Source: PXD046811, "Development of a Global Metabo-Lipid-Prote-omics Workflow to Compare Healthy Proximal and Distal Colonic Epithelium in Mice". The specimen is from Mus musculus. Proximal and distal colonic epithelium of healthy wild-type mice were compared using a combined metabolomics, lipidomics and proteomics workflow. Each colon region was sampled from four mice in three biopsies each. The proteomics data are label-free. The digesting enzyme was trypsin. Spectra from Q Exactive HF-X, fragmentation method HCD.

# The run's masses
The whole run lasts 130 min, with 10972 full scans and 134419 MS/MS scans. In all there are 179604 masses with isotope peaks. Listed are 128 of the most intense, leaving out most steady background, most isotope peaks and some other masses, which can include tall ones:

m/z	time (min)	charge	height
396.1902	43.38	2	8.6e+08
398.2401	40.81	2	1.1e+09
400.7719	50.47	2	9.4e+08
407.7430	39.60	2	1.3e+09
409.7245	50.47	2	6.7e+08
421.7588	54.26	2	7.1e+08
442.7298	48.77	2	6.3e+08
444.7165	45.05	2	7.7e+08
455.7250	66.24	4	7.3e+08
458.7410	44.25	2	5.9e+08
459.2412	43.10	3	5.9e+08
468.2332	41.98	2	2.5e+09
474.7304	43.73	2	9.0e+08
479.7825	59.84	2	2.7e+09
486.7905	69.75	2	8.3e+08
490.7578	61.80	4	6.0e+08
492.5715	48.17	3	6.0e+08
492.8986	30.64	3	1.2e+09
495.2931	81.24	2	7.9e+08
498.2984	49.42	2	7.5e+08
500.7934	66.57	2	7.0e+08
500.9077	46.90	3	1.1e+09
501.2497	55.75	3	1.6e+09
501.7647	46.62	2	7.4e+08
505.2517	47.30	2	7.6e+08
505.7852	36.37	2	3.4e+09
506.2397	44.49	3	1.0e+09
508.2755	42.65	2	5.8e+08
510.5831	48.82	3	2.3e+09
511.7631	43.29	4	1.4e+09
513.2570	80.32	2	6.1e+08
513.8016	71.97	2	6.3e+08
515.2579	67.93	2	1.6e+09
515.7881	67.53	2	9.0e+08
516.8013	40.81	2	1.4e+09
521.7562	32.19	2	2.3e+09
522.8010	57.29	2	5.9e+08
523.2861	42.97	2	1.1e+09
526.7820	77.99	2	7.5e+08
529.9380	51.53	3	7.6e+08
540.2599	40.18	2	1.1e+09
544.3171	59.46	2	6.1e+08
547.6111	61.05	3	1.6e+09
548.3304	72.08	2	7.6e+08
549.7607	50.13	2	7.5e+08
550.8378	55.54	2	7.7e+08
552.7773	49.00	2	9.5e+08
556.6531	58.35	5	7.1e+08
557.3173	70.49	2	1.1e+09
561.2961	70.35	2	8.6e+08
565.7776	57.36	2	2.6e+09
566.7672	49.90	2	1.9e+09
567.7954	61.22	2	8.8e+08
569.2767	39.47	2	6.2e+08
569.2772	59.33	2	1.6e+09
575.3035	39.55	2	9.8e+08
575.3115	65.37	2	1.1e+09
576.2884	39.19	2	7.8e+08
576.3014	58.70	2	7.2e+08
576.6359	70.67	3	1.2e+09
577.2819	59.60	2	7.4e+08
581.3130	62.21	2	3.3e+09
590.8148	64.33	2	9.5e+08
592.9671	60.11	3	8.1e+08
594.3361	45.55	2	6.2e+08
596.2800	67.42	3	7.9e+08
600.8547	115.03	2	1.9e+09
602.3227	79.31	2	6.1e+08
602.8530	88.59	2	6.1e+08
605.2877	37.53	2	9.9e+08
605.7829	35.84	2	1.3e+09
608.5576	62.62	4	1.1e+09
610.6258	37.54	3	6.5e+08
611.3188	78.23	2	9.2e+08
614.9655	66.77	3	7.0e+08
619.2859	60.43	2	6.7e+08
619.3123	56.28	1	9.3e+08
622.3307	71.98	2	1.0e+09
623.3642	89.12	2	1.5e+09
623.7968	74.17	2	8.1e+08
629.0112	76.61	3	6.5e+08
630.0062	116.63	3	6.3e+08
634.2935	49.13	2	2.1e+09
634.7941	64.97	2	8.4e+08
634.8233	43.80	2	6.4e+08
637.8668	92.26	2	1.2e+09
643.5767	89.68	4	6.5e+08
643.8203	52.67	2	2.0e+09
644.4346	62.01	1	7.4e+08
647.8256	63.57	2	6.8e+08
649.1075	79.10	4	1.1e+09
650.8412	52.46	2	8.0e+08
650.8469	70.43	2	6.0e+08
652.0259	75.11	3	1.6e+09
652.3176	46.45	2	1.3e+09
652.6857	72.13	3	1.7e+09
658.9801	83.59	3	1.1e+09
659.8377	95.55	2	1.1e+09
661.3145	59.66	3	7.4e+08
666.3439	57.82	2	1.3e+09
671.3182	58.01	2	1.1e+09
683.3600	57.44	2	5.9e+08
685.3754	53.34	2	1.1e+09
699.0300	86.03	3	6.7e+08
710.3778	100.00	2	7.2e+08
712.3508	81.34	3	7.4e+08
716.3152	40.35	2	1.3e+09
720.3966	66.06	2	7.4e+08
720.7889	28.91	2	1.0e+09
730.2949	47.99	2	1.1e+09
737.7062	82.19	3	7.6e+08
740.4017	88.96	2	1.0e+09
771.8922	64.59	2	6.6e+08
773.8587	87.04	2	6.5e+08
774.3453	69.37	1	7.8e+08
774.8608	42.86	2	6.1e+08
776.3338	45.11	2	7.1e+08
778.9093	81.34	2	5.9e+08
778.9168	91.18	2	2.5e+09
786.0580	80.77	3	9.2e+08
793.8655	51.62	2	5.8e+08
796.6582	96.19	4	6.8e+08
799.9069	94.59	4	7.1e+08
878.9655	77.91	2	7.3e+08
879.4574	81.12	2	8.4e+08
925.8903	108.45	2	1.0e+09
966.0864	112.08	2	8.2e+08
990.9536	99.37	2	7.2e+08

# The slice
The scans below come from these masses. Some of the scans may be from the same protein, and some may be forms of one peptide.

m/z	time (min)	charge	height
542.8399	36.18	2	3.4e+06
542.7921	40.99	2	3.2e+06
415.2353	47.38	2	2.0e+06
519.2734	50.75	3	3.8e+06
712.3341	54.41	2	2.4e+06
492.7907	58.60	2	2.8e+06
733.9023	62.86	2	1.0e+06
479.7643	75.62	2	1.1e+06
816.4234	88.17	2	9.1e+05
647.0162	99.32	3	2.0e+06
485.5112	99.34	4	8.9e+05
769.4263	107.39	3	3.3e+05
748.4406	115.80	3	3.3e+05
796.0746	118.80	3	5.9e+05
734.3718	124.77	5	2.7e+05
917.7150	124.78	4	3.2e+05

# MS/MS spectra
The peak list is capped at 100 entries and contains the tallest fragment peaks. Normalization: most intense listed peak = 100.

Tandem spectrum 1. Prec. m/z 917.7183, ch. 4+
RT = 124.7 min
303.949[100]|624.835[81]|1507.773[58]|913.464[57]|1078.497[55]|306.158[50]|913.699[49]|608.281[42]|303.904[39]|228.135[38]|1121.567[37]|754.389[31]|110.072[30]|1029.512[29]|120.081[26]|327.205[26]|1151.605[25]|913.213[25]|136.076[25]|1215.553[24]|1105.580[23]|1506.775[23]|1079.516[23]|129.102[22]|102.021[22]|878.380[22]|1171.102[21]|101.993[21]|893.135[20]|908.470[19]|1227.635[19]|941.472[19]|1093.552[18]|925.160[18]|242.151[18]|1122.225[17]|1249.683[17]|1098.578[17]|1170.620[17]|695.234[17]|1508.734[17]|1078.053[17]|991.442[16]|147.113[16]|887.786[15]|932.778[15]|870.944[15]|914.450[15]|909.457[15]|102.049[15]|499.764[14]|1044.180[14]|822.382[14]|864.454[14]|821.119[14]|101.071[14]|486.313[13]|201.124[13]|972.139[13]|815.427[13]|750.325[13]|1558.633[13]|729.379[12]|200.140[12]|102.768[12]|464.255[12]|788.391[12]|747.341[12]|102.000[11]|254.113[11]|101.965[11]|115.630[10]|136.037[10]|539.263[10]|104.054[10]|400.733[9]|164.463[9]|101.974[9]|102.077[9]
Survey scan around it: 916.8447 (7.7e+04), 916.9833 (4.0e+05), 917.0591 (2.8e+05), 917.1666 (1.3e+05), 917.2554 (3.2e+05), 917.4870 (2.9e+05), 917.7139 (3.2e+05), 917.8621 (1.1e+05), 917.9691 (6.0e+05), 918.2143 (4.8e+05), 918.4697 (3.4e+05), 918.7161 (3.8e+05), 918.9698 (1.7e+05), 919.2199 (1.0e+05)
Assignment: VEALRDAATAVEQEKEILLEMIHSIQNSQDMR
Confidence: 0.90
Protein: BAG family molecular chaperone regulator 2 (Bag2, Q91YN9)
Annotation: 101.071 immonium Q; 104.054 immonium M; 110.072 immonium H; 201.124 a2; 306.158 y2; 464.255 b9++; 499.764 b10++; 608.281 y10++; 750.325 y6; 870.944 b16++; 878.380 y7; 893.135 b24+++; 913.213 parent-H2O++++; 913.464 parent-NH3++++; 914.450 y23+++; 1078.497 y9; 1121.567 b30+++; 1170.620 b21++; 1215.553 y10; 1507.773 b27-H2O++

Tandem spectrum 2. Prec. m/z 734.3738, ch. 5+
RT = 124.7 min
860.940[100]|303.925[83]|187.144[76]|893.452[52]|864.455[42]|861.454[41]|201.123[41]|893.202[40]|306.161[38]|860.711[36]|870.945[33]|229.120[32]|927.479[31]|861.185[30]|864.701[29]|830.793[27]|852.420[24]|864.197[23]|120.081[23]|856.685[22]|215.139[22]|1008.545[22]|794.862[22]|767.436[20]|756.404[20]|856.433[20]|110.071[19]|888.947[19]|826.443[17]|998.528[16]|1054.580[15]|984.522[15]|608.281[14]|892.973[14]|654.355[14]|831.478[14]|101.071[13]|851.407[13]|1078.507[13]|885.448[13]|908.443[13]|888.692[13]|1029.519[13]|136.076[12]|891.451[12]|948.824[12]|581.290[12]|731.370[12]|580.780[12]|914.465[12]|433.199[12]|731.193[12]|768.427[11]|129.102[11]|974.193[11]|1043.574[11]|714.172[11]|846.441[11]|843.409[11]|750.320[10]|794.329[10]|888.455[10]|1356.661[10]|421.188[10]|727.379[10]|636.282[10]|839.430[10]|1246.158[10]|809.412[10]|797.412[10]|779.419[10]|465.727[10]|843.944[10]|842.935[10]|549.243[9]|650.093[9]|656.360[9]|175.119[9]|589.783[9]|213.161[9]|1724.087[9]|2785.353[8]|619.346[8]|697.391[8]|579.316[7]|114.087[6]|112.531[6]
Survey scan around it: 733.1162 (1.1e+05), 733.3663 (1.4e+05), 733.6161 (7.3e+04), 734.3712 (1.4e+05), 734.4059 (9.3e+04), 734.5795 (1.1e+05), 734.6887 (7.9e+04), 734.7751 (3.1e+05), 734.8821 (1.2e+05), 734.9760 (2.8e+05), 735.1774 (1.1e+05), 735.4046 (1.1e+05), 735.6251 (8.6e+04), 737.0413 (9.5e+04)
Same neutral mass as scan 1, in a different charge state and at about the same time. The peaks in common include scan 1's b16++, y2, y6, y9, y10++ and y23+++.
Assignment: VEALRDAATAVEQEKEILLEMIHSIQNSQDMR
Confidence: 0.90
Protein: BAG family molecular chaperone regulator 2 (Bag2, Q91YN9)
Annotation: 101.071 immonium Q; 110.071 immonium H; 175.119 y1; 201.123 a2; 229.120 b2; 306.161 y2; 421.188 y3; 549.243 y4; 608.281 y10++; 636.282 y5; 656.360 b18+++; 750.320 y6; 794.862 y13++; 797.412 b15-H2O++; 809.412 b8-NH3; 826.443 b8; 851.407 y14++; 870.945 b16++; 914.465 y23+++; 927.479 b9; 998.528 b10; 1078.507 y9

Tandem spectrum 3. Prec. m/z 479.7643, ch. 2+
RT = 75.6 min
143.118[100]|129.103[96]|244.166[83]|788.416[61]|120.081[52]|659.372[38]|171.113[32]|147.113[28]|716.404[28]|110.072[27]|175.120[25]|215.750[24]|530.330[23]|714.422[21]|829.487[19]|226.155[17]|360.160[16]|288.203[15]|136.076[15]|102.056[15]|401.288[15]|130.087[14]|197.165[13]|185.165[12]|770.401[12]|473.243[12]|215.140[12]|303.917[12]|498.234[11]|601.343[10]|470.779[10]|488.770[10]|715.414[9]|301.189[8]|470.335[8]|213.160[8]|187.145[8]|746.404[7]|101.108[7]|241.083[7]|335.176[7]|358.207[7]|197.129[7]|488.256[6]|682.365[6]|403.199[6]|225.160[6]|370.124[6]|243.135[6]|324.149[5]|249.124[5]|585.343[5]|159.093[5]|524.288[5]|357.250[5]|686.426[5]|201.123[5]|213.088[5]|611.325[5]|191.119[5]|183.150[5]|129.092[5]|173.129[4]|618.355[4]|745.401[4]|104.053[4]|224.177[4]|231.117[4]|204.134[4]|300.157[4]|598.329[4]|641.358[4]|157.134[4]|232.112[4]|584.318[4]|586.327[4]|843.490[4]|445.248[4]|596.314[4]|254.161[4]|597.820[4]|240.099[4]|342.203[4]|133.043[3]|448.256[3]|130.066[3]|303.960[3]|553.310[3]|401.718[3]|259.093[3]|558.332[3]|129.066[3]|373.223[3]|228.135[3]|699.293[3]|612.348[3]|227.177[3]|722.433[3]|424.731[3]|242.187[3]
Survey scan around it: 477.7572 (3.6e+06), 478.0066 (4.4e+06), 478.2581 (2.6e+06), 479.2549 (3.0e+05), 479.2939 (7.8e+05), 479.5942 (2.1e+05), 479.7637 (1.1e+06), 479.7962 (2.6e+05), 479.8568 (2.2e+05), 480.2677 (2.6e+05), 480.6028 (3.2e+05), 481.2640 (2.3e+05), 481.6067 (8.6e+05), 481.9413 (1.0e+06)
Assignment: GLEEELLR
Confidence: 0.99
Protein: Transcription elongation factor A protein 3 (Tcea3, P23881)
Annotation: 102.056 immonium E; 143.118 a2; 171.113 b2; 175.120 y1; 288.203 y2; 300.157 b3; 401.288 y3; 530.330 y4; 641.358 y5-H2O; 659.372 y5; 770.401 y6-H2O; 788.416 y6

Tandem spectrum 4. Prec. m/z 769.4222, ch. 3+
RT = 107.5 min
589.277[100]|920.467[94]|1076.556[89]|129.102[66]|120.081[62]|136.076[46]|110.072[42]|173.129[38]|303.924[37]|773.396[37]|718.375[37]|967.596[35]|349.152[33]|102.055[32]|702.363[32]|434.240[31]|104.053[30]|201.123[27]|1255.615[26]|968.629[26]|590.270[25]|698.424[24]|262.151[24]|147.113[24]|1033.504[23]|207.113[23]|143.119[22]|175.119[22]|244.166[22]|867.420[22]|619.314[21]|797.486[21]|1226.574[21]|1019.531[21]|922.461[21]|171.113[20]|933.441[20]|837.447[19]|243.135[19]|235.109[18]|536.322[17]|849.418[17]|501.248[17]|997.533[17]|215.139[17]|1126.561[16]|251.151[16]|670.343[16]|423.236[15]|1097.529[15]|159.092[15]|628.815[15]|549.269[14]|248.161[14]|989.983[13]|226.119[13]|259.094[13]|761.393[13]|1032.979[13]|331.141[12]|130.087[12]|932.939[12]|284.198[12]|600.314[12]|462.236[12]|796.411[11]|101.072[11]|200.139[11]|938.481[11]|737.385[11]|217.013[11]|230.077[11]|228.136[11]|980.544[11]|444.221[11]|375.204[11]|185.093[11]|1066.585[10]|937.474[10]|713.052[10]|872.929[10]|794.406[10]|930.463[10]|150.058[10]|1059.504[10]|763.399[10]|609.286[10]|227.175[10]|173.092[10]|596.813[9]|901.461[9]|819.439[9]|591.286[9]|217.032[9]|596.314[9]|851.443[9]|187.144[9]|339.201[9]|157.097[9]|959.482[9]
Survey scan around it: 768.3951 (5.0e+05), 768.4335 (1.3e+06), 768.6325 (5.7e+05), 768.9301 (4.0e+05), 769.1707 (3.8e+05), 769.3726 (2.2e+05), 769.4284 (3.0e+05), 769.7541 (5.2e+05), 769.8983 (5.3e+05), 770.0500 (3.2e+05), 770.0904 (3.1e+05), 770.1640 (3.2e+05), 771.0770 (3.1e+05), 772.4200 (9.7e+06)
Assignment: TALHLATEMEELGLVTHLVTK
Confidence: 0.99
Protein: Nuclear factor NF-kappa-B p100 subunit (Nfkb2, Q9WTK5)
Annotation: 102.055 immonium E; 104.053 immonium M; 110.072 immonium H; 129.102 y1-H2O; 130.087 y1-NH3; 147.113 y1; 173.092 b2; 248.161 y2; 423.236 b4; 536.322 b5; 549.269 b10++; 698.424 y6; 797.486 y7; 819.439 b8-H2O; 837.447 b8; 967.596 y9; 1097.529 b10; 1226.574 b11

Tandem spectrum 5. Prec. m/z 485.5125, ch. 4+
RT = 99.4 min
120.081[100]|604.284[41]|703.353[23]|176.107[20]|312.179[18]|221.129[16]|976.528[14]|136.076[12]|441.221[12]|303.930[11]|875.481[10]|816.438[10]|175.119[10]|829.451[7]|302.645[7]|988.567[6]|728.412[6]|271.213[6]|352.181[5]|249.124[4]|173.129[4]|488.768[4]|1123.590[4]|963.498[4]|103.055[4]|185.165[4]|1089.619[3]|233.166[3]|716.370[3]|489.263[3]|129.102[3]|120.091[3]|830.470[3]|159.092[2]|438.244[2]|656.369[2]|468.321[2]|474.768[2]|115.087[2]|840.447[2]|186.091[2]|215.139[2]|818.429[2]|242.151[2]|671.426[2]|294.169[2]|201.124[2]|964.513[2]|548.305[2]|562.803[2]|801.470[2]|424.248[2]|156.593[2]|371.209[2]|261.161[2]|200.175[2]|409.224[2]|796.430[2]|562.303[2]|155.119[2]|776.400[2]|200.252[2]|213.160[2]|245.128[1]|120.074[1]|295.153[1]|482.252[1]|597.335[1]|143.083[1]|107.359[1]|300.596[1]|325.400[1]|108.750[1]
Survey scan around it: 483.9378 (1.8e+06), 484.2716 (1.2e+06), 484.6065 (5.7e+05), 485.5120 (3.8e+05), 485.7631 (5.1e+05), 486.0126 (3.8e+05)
Assignment: FTVDRPFLFLVYEHR
Confidence: 0.99
Protein: Heparin cofactor 2 (Serpind1, P49182)
Annotation: 120.081 immonium F; 136.076 immonium Y; 156.593 y2++; 173.129 int. TV-CO; 175.119 y1; 185.165 int. LV-CO; 201.124 int. TV; 213.160 int. LV; 221.129 a2; 233.166 int. FL-CO; 245.128 int. PF; 249.124 b2; 261.161 int. FL; 294.169 y2-H2O; 295.153 y2-NH3; 302.645 y4++; 312.179 y2; 352.181 y5++; 441.221 y3; 482.252 y7++; 488.768 b8++; 562.303 b9++; 562.803 b9++ M+1; 604.284 y4; 703.353 y5; 716.370 b6; 796.430 y12++; 816.438 y6; 963.498 y7; 976.528 b8; 1123.590 b9

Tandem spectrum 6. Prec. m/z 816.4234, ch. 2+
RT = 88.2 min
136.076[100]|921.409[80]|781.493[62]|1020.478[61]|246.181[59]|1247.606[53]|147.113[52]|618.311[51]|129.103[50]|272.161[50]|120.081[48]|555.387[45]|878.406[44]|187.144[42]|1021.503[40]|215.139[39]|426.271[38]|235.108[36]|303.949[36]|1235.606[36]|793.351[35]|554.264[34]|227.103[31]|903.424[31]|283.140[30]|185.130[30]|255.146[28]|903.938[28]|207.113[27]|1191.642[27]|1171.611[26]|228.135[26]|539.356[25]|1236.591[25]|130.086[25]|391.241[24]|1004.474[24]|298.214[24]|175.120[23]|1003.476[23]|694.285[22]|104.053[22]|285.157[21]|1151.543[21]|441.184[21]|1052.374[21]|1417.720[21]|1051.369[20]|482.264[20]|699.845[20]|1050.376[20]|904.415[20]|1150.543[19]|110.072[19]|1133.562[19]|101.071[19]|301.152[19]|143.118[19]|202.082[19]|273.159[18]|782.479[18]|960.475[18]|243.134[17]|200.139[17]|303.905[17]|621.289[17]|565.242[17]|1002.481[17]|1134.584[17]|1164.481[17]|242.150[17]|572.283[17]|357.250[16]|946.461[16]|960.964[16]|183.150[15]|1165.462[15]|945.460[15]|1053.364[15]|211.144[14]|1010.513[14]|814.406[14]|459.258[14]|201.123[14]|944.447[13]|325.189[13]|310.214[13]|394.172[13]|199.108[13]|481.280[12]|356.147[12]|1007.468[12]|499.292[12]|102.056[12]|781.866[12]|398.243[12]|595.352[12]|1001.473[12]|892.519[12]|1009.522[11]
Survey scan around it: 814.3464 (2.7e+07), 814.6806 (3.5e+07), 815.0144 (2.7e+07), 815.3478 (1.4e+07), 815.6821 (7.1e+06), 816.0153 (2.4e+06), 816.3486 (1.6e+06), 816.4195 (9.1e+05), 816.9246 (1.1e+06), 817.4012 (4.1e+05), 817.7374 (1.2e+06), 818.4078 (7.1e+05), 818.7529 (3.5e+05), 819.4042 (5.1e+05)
Assignment: TLGINLVQVETEC[Carbamidomethyl]R
Confidence: 0.99
Protein: Coiled-coil domain-containing protein 22 (Ccdc22, Q9JIG7)
Annotation: 101.071 immonium Q; 102.056 immonium E; 175.120 y1; 187.144 a2; 215.139 b2; 272.161 b3; 285.157 int. GIN; 398.243 int. LGIN; 481.280 b5-H2O; 482.264 b5-NH3; 499.292 b5; 565.242 y4; 595.352 b6-NH3; 694.285 y5; 793.351 y6; 921.409 y7; 1002.481 y8-H2O; 1020.478 y8; 1133.562 y9; 1247.606 y10; 1417.720 y12

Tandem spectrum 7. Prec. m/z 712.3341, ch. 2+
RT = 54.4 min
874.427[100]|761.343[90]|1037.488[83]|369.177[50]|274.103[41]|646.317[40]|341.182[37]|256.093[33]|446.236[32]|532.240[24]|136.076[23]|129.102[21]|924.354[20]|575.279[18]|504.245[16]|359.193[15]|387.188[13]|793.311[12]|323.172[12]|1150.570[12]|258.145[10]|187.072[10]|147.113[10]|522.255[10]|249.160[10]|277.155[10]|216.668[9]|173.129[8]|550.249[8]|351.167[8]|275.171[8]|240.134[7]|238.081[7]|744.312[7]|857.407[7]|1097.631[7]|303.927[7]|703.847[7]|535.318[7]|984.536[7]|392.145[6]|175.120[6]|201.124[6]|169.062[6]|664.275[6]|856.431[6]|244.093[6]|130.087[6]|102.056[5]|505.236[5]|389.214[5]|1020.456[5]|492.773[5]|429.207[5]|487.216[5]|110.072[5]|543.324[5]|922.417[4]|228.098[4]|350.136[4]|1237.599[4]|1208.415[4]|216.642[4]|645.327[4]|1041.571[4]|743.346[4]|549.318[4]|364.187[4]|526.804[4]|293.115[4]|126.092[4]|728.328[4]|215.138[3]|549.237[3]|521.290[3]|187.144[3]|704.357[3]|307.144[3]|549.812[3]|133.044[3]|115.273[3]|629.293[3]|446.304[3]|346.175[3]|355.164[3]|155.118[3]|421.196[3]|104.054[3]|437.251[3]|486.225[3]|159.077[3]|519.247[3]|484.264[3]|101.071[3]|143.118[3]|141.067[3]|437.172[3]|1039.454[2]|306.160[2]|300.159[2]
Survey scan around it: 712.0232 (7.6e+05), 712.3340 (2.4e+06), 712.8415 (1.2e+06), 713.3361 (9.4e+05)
Assignment: ADSLDEFIEEQK
Confidence: 0.99
Protein: Centrosome and spindle pole associated protein 1 (Cspp1, B2RX88)
Annotation: 101.071 immonium Q; 102.056 immonium E; 129.102 y1-H2O; 130.087 y1-NH3; 147.113 y1; 159.077 a2; 169.062 b2-H2O; 187.072 b2; 256.093 b3-H2O; 258.145 y2-NH3; 274.103 b3; 275.171 y2; 359.193 a4; 369.177 b4-H2O; 387.188 b4; 392.145 int. DEF; 519.247 y8++; 1020.456 b9; 1037.488 y8; 1150.570 y9; 1237.599 y10

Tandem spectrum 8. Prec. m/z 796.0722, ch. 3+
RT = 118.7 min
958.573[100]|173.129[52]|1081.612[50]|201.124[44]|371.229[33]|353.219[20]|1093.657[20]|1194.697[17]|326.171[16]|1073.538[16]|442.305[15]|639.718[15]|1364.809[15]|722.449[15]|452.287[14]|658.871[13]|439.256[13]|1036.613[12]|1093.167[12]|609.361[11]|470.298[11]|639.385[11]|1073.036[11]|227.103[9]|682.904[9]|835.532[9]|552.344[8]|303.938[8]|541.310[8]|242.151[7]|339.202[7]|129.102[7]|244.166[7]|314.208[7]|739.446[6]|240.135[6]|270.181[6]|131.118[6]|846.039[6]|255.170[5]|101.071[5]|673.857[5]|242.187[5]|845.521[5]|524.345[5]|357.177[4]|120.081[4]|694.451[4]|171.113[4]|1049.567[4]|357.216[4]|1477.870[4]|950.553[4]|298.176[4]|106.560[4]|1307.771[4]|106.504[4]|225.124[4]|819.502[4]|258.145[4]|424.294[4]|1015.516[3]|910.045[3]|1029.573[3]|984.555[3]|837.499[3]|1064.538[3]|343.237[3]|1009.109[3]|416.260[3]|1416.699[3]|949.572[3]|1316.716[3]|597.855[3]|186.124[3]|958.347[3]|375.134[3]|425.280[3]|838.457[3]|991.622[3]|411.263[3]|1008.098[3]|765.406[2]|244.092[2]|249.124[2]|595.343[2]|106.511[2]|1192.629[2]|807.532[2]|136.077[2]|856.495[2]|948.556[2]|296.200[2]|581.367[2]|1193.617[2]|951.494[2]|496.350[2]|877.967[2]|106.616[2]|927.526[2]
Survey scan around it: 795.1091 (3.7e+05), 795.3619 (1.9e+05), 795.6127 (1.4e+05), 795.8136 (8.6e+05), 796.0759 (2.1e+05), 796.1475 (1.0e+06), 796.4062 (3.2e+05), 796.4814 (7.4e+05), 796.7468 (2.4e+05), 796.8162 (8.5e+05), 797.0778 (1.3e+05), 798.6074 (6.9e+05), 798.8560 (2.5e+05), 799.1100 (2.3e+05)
Assignment: LQDMQQIISHYEEELIQLR
Confidence: 0.90
Protein: Keratin, type I cytoskeletal 23 (Krt23, Q99PS0) (or a close relative), a common contaminant
Annotation: 101.071 immonium Q; 136.077 immonium Y; 225.124 b2-NH3; 242.151 b2; 357.177 b3; 416.260 y3; 765.406 y12++; 1015.516 y16++; 1029.573 y8; 1064.538 y17-NH3++; 1073.036 y17++; 1073.538 y17++ M+1; 1192.629 y9; 1416.699 y11

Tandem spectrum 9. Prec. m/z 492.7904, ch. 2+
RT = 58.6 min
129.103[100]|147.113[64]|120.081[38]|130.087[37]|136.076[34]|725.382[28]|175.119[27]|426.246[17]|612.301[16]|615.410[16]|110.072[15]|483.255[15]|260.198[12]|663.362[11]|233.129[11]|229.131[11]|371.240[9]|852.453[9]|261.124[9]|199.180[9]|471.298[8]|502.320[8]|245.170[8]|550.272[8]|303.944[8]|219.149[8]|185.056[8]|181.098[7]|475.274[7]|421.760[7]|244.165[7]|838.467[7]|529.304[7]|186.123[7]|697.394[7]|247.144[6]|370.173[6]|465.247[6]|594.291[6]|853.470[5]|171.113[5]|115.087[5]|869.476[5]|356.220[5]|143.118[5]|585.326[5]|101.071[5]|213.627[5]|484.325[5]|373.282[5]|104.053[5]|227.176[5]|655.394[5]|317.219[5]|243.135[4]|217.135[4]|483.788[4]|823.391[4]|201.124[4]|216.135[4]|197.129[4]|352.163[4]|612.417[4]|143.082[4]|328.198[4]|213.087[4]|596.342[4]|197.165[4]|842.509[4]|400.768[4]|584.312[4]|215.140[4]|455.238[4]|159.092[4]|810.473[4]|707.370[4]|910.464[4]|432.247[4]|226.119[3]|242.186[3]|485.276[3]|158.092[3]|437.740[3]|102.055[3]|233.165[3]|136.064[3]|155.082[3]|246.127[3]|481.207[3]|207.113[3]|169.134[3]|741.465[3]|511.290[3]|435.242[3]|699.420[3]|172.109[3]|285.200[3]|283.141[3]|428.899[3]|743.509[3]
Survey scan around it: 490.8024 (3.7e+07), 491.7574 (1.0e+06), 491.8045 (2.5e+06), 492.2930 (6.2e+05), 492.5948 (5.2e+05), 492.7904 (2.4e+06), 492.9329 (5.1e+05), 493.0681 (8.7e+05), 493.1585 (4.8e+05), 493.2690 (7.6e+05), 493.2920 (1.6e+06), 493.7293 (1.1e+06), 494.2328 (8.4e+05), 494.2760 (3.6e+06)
Assignment: KPEEQLLK
Confidence: 0.75
Also possible: something unlisted - 0.25
Protein: Isoform 7 of Disks large homolog 2 (Dlg2, Q91XM9-7), if the peptide is right
Annotation: 101.071 immonium Q; 102.055 immonium E; 129.103 y1-H2O; 130.087 y1-NH3; 147.113 y1; 242.186 y2-H2O; 260.198 y2; 373.282 y3; 483.788 parent-H2O++; 594.291 b5-H2O; 612.301 b5; 697.394 a6; 707.370 b6-H2O; 725.382 b6; 810.473 a7; 838.467 b7

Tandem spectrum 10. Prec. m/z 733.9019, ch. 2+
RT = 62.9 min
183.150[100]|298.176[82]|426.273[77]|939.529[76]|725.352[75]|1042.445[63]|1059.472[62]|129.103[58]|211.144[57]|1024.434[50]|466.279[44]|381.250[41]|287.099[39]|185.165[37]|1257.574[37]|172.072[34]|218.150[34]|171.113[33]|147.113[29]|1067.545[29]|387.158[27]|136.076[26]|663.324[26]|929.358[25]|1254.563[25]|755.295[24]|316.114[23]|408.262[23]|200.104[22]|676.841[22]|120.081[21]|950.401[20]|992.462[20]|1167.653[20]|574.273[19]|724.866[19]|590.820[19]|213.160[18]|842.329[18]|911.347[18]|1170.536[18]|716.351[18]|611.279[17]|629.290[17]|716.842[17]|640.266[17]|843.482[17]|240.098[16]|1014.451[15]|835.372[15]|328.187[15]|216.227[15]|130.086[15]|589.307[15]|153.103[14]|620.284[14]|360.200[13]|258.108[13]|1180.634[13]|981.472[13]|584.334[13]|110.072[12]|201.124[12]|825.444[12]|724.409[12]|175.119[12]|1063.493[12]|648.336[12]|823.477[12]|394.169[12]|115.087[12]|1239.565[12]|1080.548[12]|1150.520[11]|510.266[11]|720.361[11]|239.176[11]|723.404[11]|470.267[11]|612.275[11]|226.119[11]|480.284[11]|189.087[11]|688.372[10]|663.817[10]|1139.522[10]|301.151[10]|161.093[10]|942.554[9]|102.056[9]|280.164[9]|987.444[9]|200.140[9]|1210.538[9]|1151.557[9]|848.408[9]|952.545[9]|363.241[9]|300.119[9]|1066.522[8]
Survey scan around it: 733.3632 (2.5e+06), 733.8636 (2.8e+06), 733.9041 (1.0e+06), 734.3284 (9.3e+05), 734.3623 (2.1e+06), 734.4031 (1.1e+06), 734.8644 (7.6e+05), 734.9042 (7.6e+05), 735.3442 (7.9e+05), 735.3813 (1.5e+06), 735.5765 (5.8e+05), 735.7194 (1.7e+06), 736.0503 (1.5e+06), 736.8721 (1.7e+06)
Assignment: QAGTAVPPEVQTLR
Confidence: 0.60
Also possible: something unlisted - 0.40
Protein: Coiled-coil domain-containing protein 22 (Ccdc22, Q9JIG7), if the peptide is right
Annotation: 102.056 immonium E; 175.119 y1; 200.104 b2; 240.098 b3-NH3; 470.267 y8++; 510.266 b6-H2O; 825.444 y7-NH3; 939.529 y8

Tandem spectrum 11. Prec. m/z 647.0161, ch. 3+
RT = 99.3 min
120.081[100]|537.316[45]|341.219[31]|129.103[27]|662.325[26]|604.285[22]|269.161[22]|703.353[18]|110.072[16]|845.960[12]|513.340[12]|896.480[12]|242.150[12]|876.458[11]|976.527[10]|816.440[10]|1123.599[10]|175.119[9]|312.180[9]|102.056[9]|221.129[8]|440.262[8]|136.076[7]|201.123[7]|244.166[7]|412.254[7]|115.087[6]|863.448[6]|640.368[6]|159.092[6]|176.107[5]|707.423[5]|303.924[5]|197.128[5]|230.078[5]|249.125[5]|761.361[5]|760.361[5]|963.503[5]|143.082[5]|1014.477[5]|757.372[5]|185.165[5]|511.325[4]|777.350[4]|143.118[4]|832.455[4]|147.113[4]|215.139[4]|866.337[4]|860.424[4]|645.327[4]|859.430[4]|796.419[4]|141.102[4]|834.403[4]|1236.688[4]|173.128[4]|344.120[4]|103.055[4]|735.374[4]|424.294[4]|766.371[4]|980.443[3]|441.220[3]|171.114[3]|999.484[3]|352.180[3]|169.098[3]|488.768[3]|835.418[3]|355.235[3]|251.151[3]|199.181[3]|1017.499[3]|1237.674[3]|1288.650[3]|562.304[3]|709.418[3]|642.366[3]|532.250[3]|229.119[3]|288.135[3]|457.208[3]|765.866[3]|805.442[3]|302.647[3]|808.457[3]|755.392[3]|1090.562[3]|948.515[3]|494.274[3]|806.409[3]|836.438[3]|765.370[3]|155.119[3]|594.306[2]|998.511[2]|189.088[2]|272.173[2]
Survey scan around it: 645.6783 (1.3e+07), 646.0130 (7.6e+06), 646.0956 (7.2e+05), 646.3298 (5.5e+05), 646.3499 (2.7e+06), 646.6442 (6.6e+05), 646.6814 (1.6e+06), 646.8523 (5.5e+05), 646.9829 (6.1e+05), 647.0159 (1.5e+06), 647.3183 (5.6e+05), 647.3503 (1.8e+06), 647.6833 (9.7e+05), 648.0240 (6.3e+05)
Same neutral mass as scan 5, at another charge and at about the same time. Shared peaks include that scan's y3, y4, y4++, y5, y5++, y6, y7 and y12++.
Assignment: FTVDRPFLFLVYEHR
Confidence: 0.99
Protein: Heparin cofactor 2 (Serpind1, P49182)
Annotation: 102.056 immonium E; 110.072 immonium H; 120.081 immonium F; 136.076 immonium Y; 175.119 y1; 221.129 a2; 249.125 b2; 302.647 y4++; 312.180 y2; 352.180 y5++; 441.220 y3; 488.768 b8++; 562.304 b9++; 604.285 y4; 703.353 y5; 796.419 y12++; 816.440 y6; 845.960 y13++; 863.448 b7; 896.480 y14++; 963.503 y7; 976.527 b8; 1123.599 b9; 1236.688 b10

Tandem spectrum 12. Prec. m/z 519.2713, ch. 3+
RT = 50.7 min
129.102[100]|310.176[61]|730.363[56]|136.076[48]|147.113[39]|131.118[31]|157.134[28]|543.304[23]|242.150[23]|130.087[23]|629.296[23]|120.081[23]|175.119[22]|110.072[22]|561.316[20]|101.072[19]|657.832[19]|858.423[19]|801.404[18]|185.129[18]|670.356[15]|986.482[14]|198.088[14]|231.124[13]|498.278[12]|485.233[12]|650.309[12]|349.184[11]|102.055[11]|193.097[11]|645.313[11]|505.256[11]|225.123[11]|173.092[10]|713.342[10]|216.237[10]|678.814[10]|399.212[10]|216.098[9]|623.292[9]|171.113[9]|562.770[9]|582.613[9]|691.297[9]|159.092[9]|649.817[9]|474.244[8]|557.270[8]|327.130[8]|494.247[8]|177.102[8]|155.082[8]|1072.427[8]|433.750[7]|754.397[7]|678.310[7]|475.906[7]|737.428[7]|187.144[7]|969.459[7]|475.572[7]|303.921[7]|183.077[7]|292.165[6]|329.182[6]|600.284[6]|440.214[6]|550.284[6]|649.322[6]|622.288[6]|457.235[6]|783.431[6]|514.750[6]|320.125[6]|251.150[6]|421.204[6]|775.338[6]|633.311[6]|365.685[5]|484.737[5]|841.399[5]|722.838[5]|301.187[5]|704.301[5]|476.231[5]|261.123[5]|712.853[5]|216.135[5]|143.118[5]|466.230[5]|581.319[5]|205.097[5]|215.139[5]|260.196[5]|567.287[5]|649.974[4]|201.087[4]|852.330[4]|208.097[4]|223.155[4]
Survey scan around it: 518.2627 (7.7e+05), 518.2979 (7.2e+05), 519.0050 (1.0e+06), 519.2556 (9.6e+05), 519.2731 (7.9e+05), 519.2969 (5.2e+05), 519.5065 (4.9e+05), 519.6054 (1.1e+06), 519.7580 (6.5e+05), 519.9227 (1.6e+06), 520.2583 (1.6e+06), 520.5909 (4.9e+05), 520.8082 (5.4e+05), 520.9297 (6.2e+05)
Assignment: LQGSALQQPFHSSR
Confidence: 0.99
Protein: Coiled-coil domain-containing protein 22 (Ccdc22, Q9JIG7)
Annotation: 101.072 immonium Q; 110.072 immonium H; 120.081 immonium F; 175.119 y1; 198.088 int. GSA-H2O; 216.098 int. GSA; 225.123 b2-NH3; 242.150 b2; 329.182 int. GSAL; 349.184 y3; 365.685 y6++; 421.204 y7-NH3++; 440.214 b5-NH3; 484.737 y8-H2O++; 485.233 y8-NH3++; 550.284 y9++; 633.311 y5; 649.322 y12-NH3++; 657.832 y12++; 712.853 y13-H2O++; 713.342 y6-NH3; 730.363 y6; 841.399 y7-NH3; 858.423 y7; 969.459 y8-NH3; 986.482 y8

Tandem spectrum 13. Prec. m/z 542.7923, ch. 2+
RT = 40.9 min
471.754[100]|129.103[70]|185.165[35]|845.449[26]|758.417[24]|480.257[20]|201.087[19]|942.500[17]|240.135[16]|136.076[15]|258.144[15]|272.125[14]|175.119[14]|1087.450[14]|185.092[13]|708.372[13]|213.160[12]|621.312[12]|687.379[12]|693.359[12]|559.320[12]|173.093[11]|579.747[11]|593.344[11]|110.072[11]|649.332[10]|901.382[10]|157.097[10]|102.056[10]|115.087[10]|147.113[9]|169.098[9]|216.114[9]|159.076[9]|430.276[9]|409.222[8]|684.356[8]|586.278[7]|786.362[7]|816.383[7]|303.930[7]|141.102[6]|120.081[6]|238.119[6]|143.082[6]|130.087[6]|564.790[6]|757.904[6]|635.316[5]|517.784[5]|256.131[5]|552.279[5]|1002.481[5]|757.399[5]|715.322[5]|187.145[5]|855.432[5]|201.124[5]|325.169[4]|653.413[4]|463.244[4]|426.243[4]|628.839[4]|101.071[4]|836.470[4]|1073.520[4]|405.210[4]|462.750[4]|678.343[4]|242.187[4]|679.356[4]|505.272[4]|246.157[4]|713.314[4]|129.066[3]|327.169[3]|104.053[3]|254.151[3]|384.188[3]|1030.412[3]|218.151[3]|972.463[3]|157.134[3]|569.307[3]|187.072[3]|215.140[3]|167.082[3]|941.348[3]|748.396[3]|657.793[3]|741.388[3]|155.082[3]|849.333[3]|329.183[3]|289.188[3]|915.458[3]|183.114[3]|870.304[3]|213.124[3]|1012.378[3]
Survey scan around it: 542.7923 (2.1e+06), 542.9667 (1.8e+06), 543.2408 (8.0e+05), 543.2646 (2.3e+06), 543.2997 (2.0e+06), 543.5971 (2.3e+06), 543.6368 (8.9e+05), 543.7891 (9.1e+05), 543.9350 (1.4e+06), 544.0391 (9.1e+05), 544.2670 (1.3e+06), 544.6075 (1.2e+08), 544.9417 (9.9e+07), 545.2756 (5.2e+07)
Assignment: AAPSAQEALAR
Confidence: 0.99
Protein: Charged multivesicular body protein 4c (Chmp4c, Q9D7F7)
Annotation: 101.071 immonium Q; 102.056 immonium E; 115.087 a2; 143.082 b2; 175.119 y1; 238.119 int. APS-H2O; 240.135 b3; 246.157 y2; 256.131 int. APS; 327.169 b4; 384.188 int. PSAQ; 430.276 y4; 462.750 y9-H2O++; 463.244 y9-NH3++; 471.754 y9++; 559.320 y5; 687.379 y6; 741.388 y7-NH3; 758.417 y7; 845.449 y8; 942.500 y9
Likely also present: VLTGVAGEDAEC[Carbamidomethyl]HAAK, 3+, precursor 543.26. Ions: 147.113 y1; 213.160 b2; 218.151 y2; 289.188 y3; 426.243 y4; 586.278 y5; 715.322 y6; 786.362 y7; 901.382 y8; 1087.450 y10

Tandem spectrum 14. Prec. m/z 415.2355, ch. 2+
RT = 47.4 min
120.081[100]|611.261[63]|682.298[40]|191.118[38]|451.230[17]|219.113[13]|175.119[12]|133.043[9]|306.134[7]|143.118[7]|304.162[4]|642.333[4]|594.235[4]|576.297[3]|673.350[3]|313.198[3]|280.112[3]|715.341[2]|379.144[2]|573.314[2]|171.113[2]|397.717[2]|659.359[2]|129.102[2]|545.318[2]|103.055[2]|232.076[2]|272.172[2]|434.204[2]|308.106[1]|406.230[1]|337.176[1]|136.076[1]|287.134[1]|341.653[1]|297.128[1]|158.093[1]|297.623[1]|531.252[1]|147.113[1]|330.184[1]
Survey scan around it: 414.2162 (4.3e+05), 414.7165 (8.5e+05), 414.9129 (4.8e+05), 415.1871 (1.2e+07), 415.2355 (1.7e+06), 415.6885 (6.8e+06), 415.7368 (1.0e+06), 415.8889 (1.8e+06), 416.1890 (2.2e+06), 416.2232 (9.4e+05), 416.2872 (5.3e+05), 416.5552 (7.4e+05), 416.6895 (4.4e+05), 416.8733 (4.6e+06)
Assignment: RDKASPR
Confidence: 0.70
Also possible: something unlisted - 0.30
Protein: a variant or close relative of Translocon-associated protein subunit alpha (Ssr1, Q9CY50), if the peptide is right
Annotation: 158.093 y1-NH3; 175.119 y1; 272.172 y2; 406.230 parent-H2O++; 673.350 y6

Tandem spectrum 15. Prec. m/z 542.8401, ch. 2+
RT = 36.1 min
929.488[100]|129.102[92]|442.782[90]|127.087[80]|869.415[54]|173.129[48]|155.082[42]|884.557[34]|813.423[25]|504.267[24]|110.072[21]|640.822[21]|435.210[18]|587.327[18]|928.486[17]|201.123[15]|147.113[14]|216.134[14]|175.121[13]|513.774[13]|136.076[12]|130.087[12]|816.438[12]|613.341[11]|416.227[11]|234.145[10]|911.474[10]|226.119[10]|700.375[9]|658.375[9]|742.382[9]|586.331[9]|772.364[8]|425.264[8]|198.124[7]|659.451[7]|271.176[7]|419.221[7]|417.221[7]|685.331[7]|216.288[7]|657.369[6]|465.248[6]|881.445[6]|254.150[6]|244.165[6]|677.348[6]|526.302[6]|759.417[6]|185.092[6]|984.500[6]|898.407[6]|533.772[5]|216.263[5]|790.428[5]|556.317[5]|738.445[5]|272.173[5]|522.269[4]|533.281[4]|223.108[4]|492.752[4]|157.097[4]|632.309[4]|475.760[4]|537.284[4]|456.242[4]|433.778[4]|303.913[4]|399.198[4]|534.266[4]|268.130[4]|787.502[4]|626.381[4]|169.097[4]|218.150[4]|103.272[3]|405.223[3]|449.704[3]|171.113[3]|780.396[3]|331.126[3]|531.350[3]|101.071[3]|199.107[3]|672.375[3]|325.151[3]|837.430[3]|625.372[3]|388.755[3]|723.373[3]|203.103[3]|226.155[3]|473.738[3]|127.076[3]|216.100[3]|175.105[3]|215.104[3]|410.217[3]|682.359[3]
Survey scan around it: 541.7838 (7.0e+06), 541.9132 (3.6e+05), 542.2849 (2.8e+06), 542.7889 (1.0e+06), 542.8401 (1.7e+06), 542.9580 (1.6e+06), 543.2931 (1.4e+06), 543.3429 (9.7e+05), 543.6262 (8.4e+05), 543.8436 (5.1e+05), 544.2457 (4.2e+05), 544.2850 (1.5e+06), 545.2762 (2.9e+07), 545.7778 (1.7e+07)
Assignment: TVPQKVTIAK
Confidence: 0.99
Protein: Density-regulated protein (Denr, Q9CQJ6)
Annotation: 101.071 immonium Q; 129.102 y1-H2O; 130.087 y1-NH3; 147.113 y1; 173.129 a2; 201.123 b2; 218.150 y2; 425.264 b8-H2O++; 433.778 y8-H2O++; 442.782 y8++; 531.350 y5; 659.451 y6; 787.502 y7; 884.557 y8
Likely also present: SKPSYFAER, 2+, precursor 542.78. Ions: 175.121 y1; 216.134 b2; 522.269 y4; 685.331 y5; 772.364 y6; 869.415 y7

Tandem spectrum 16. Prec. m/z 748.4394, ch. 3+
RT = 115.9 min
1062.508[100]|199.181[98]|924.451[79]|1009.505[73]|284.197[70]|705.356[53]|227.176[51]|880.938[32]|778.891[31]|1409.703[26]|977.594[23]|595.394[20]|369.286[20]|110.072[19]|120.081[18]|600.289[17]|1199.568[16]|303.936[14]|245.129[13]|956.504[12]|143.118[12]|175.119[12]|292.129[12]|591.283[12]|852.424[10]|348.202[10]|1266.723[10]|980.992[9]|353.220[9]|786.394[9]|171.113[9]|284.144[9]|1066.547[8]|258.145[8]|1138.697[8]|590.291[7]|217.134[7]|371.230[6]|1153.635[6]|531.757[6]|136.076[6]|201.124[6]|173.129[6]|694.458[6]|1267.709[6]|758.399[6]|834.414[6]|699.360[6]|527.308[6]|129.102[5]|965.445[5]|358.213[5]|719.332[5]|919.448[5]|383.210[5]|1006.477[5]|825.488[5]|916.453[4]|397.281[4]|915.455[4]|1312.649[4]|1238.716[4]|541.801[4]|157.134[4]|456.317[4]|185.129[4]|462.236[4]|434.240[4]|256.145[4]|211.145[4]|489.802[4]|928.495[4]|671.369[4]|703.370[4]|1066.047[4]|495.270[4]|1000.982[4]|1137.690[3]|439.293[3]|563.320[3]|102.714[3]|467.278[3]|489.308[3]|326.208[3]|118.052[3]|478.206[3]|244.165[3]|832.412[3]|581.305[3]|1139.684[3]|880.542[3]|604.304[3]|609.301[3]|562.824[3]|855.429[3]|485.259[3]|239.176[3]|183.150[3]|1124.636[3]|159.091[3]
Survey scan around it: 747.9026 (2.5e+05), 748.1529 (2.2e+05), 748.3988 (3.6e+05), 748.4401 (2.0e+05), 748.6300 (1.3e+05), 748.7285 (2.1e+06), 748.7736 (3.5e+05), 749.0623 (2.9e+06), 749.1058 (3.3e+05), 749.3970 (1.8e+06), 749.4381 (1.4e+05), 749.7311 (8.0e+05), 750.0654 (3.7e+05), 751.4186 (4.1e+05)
Assignment: AIGSQIRDQLALPWVPPLLR
Confidence: 0.90
Protein: Coiled-coil domain-containing protein 22 (Ccdc22, Q9JIG7)
Annotation: 157.134 a2; 159.091 immonium W; 175.119 y1; 185.129 b2; 485.259 b9++; 541.801 b10++; 595.394 y5; 694.458 y6; 880.542 y7; 977.594 y8; 1153.635 b11; 1238.716 a12; 1266.723 b12
Likely also present: LLGLSGFFPLHPMMITNAER, 3+, precursor 748.73. Ions: 227.176 b2; 284.197 b3; 397.281 b4; 590.291 y5; 703.370 y6; 834.414 y7; 1062.508 y9; 1199.568 y10; 1312.649 y11; 1409.703 y12

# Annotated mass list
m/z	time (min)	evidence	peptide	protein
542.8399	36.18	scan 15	TVPQKVTIAK	Denr
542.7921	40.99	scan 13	AAPSAQEALAR	Chmp4c
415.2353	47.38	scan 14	RDKASPR (uncertain)	a variant or close relative of Ssr1, if the peptide is right
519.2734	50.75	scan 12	LQGSALQQPFHSSR	Ccdc22
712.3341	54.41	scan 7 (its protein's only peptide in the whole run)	ADSLDEFIEEQK	Cspp1 (rests on one peptide)
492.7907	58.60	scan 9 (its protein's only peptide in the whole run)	KPEEQLLK (uncertain)	Dlg2, if the peptide is right (rests on one peptide)
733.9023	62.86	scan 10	QAGTAVPPEVQTLR (uncertain)	Ccdc22, if the peptide is right
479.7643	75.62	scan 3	GLEEELLR	Tcea3
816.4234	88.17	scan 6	TLGINLVQVETEC[Carbamidomethyl]R	Ccdc22
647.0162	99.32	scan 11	FTVDRPFLFLVYEHR	Serpind1
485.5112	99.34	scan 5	FTVDRPFLFLVYEHR	Serpind1
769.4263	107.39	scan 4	TALHLATEMEELGLVTHLVTK	Nfkb2
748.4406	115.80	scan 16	AIGSQIRDQLALPWVPPLLR	Ccdc22
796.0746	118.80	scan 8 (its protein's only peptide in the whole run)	LQDMQQIISHYEEELIQLR	Krt23 (or a close relative), a contaminant (rests on one peptide)
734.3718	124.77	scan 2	VEALRDAATAVEQEKEILLEMIHSIQNSQDMR	Bag2
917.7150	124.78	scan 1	VEALRDAATAVEQEKEILLEMIHSIQNSQDMR	Bag2

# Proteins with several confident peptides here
- Scans 6, 12 and 16: 3 peptides of Coiled-coil domain-containing protein 22 (Ccdc22, Q9JIG7). These scans cover residues 129-148, 155-168 and 357-370 of its 627 residues. Scan 10 may belong here too.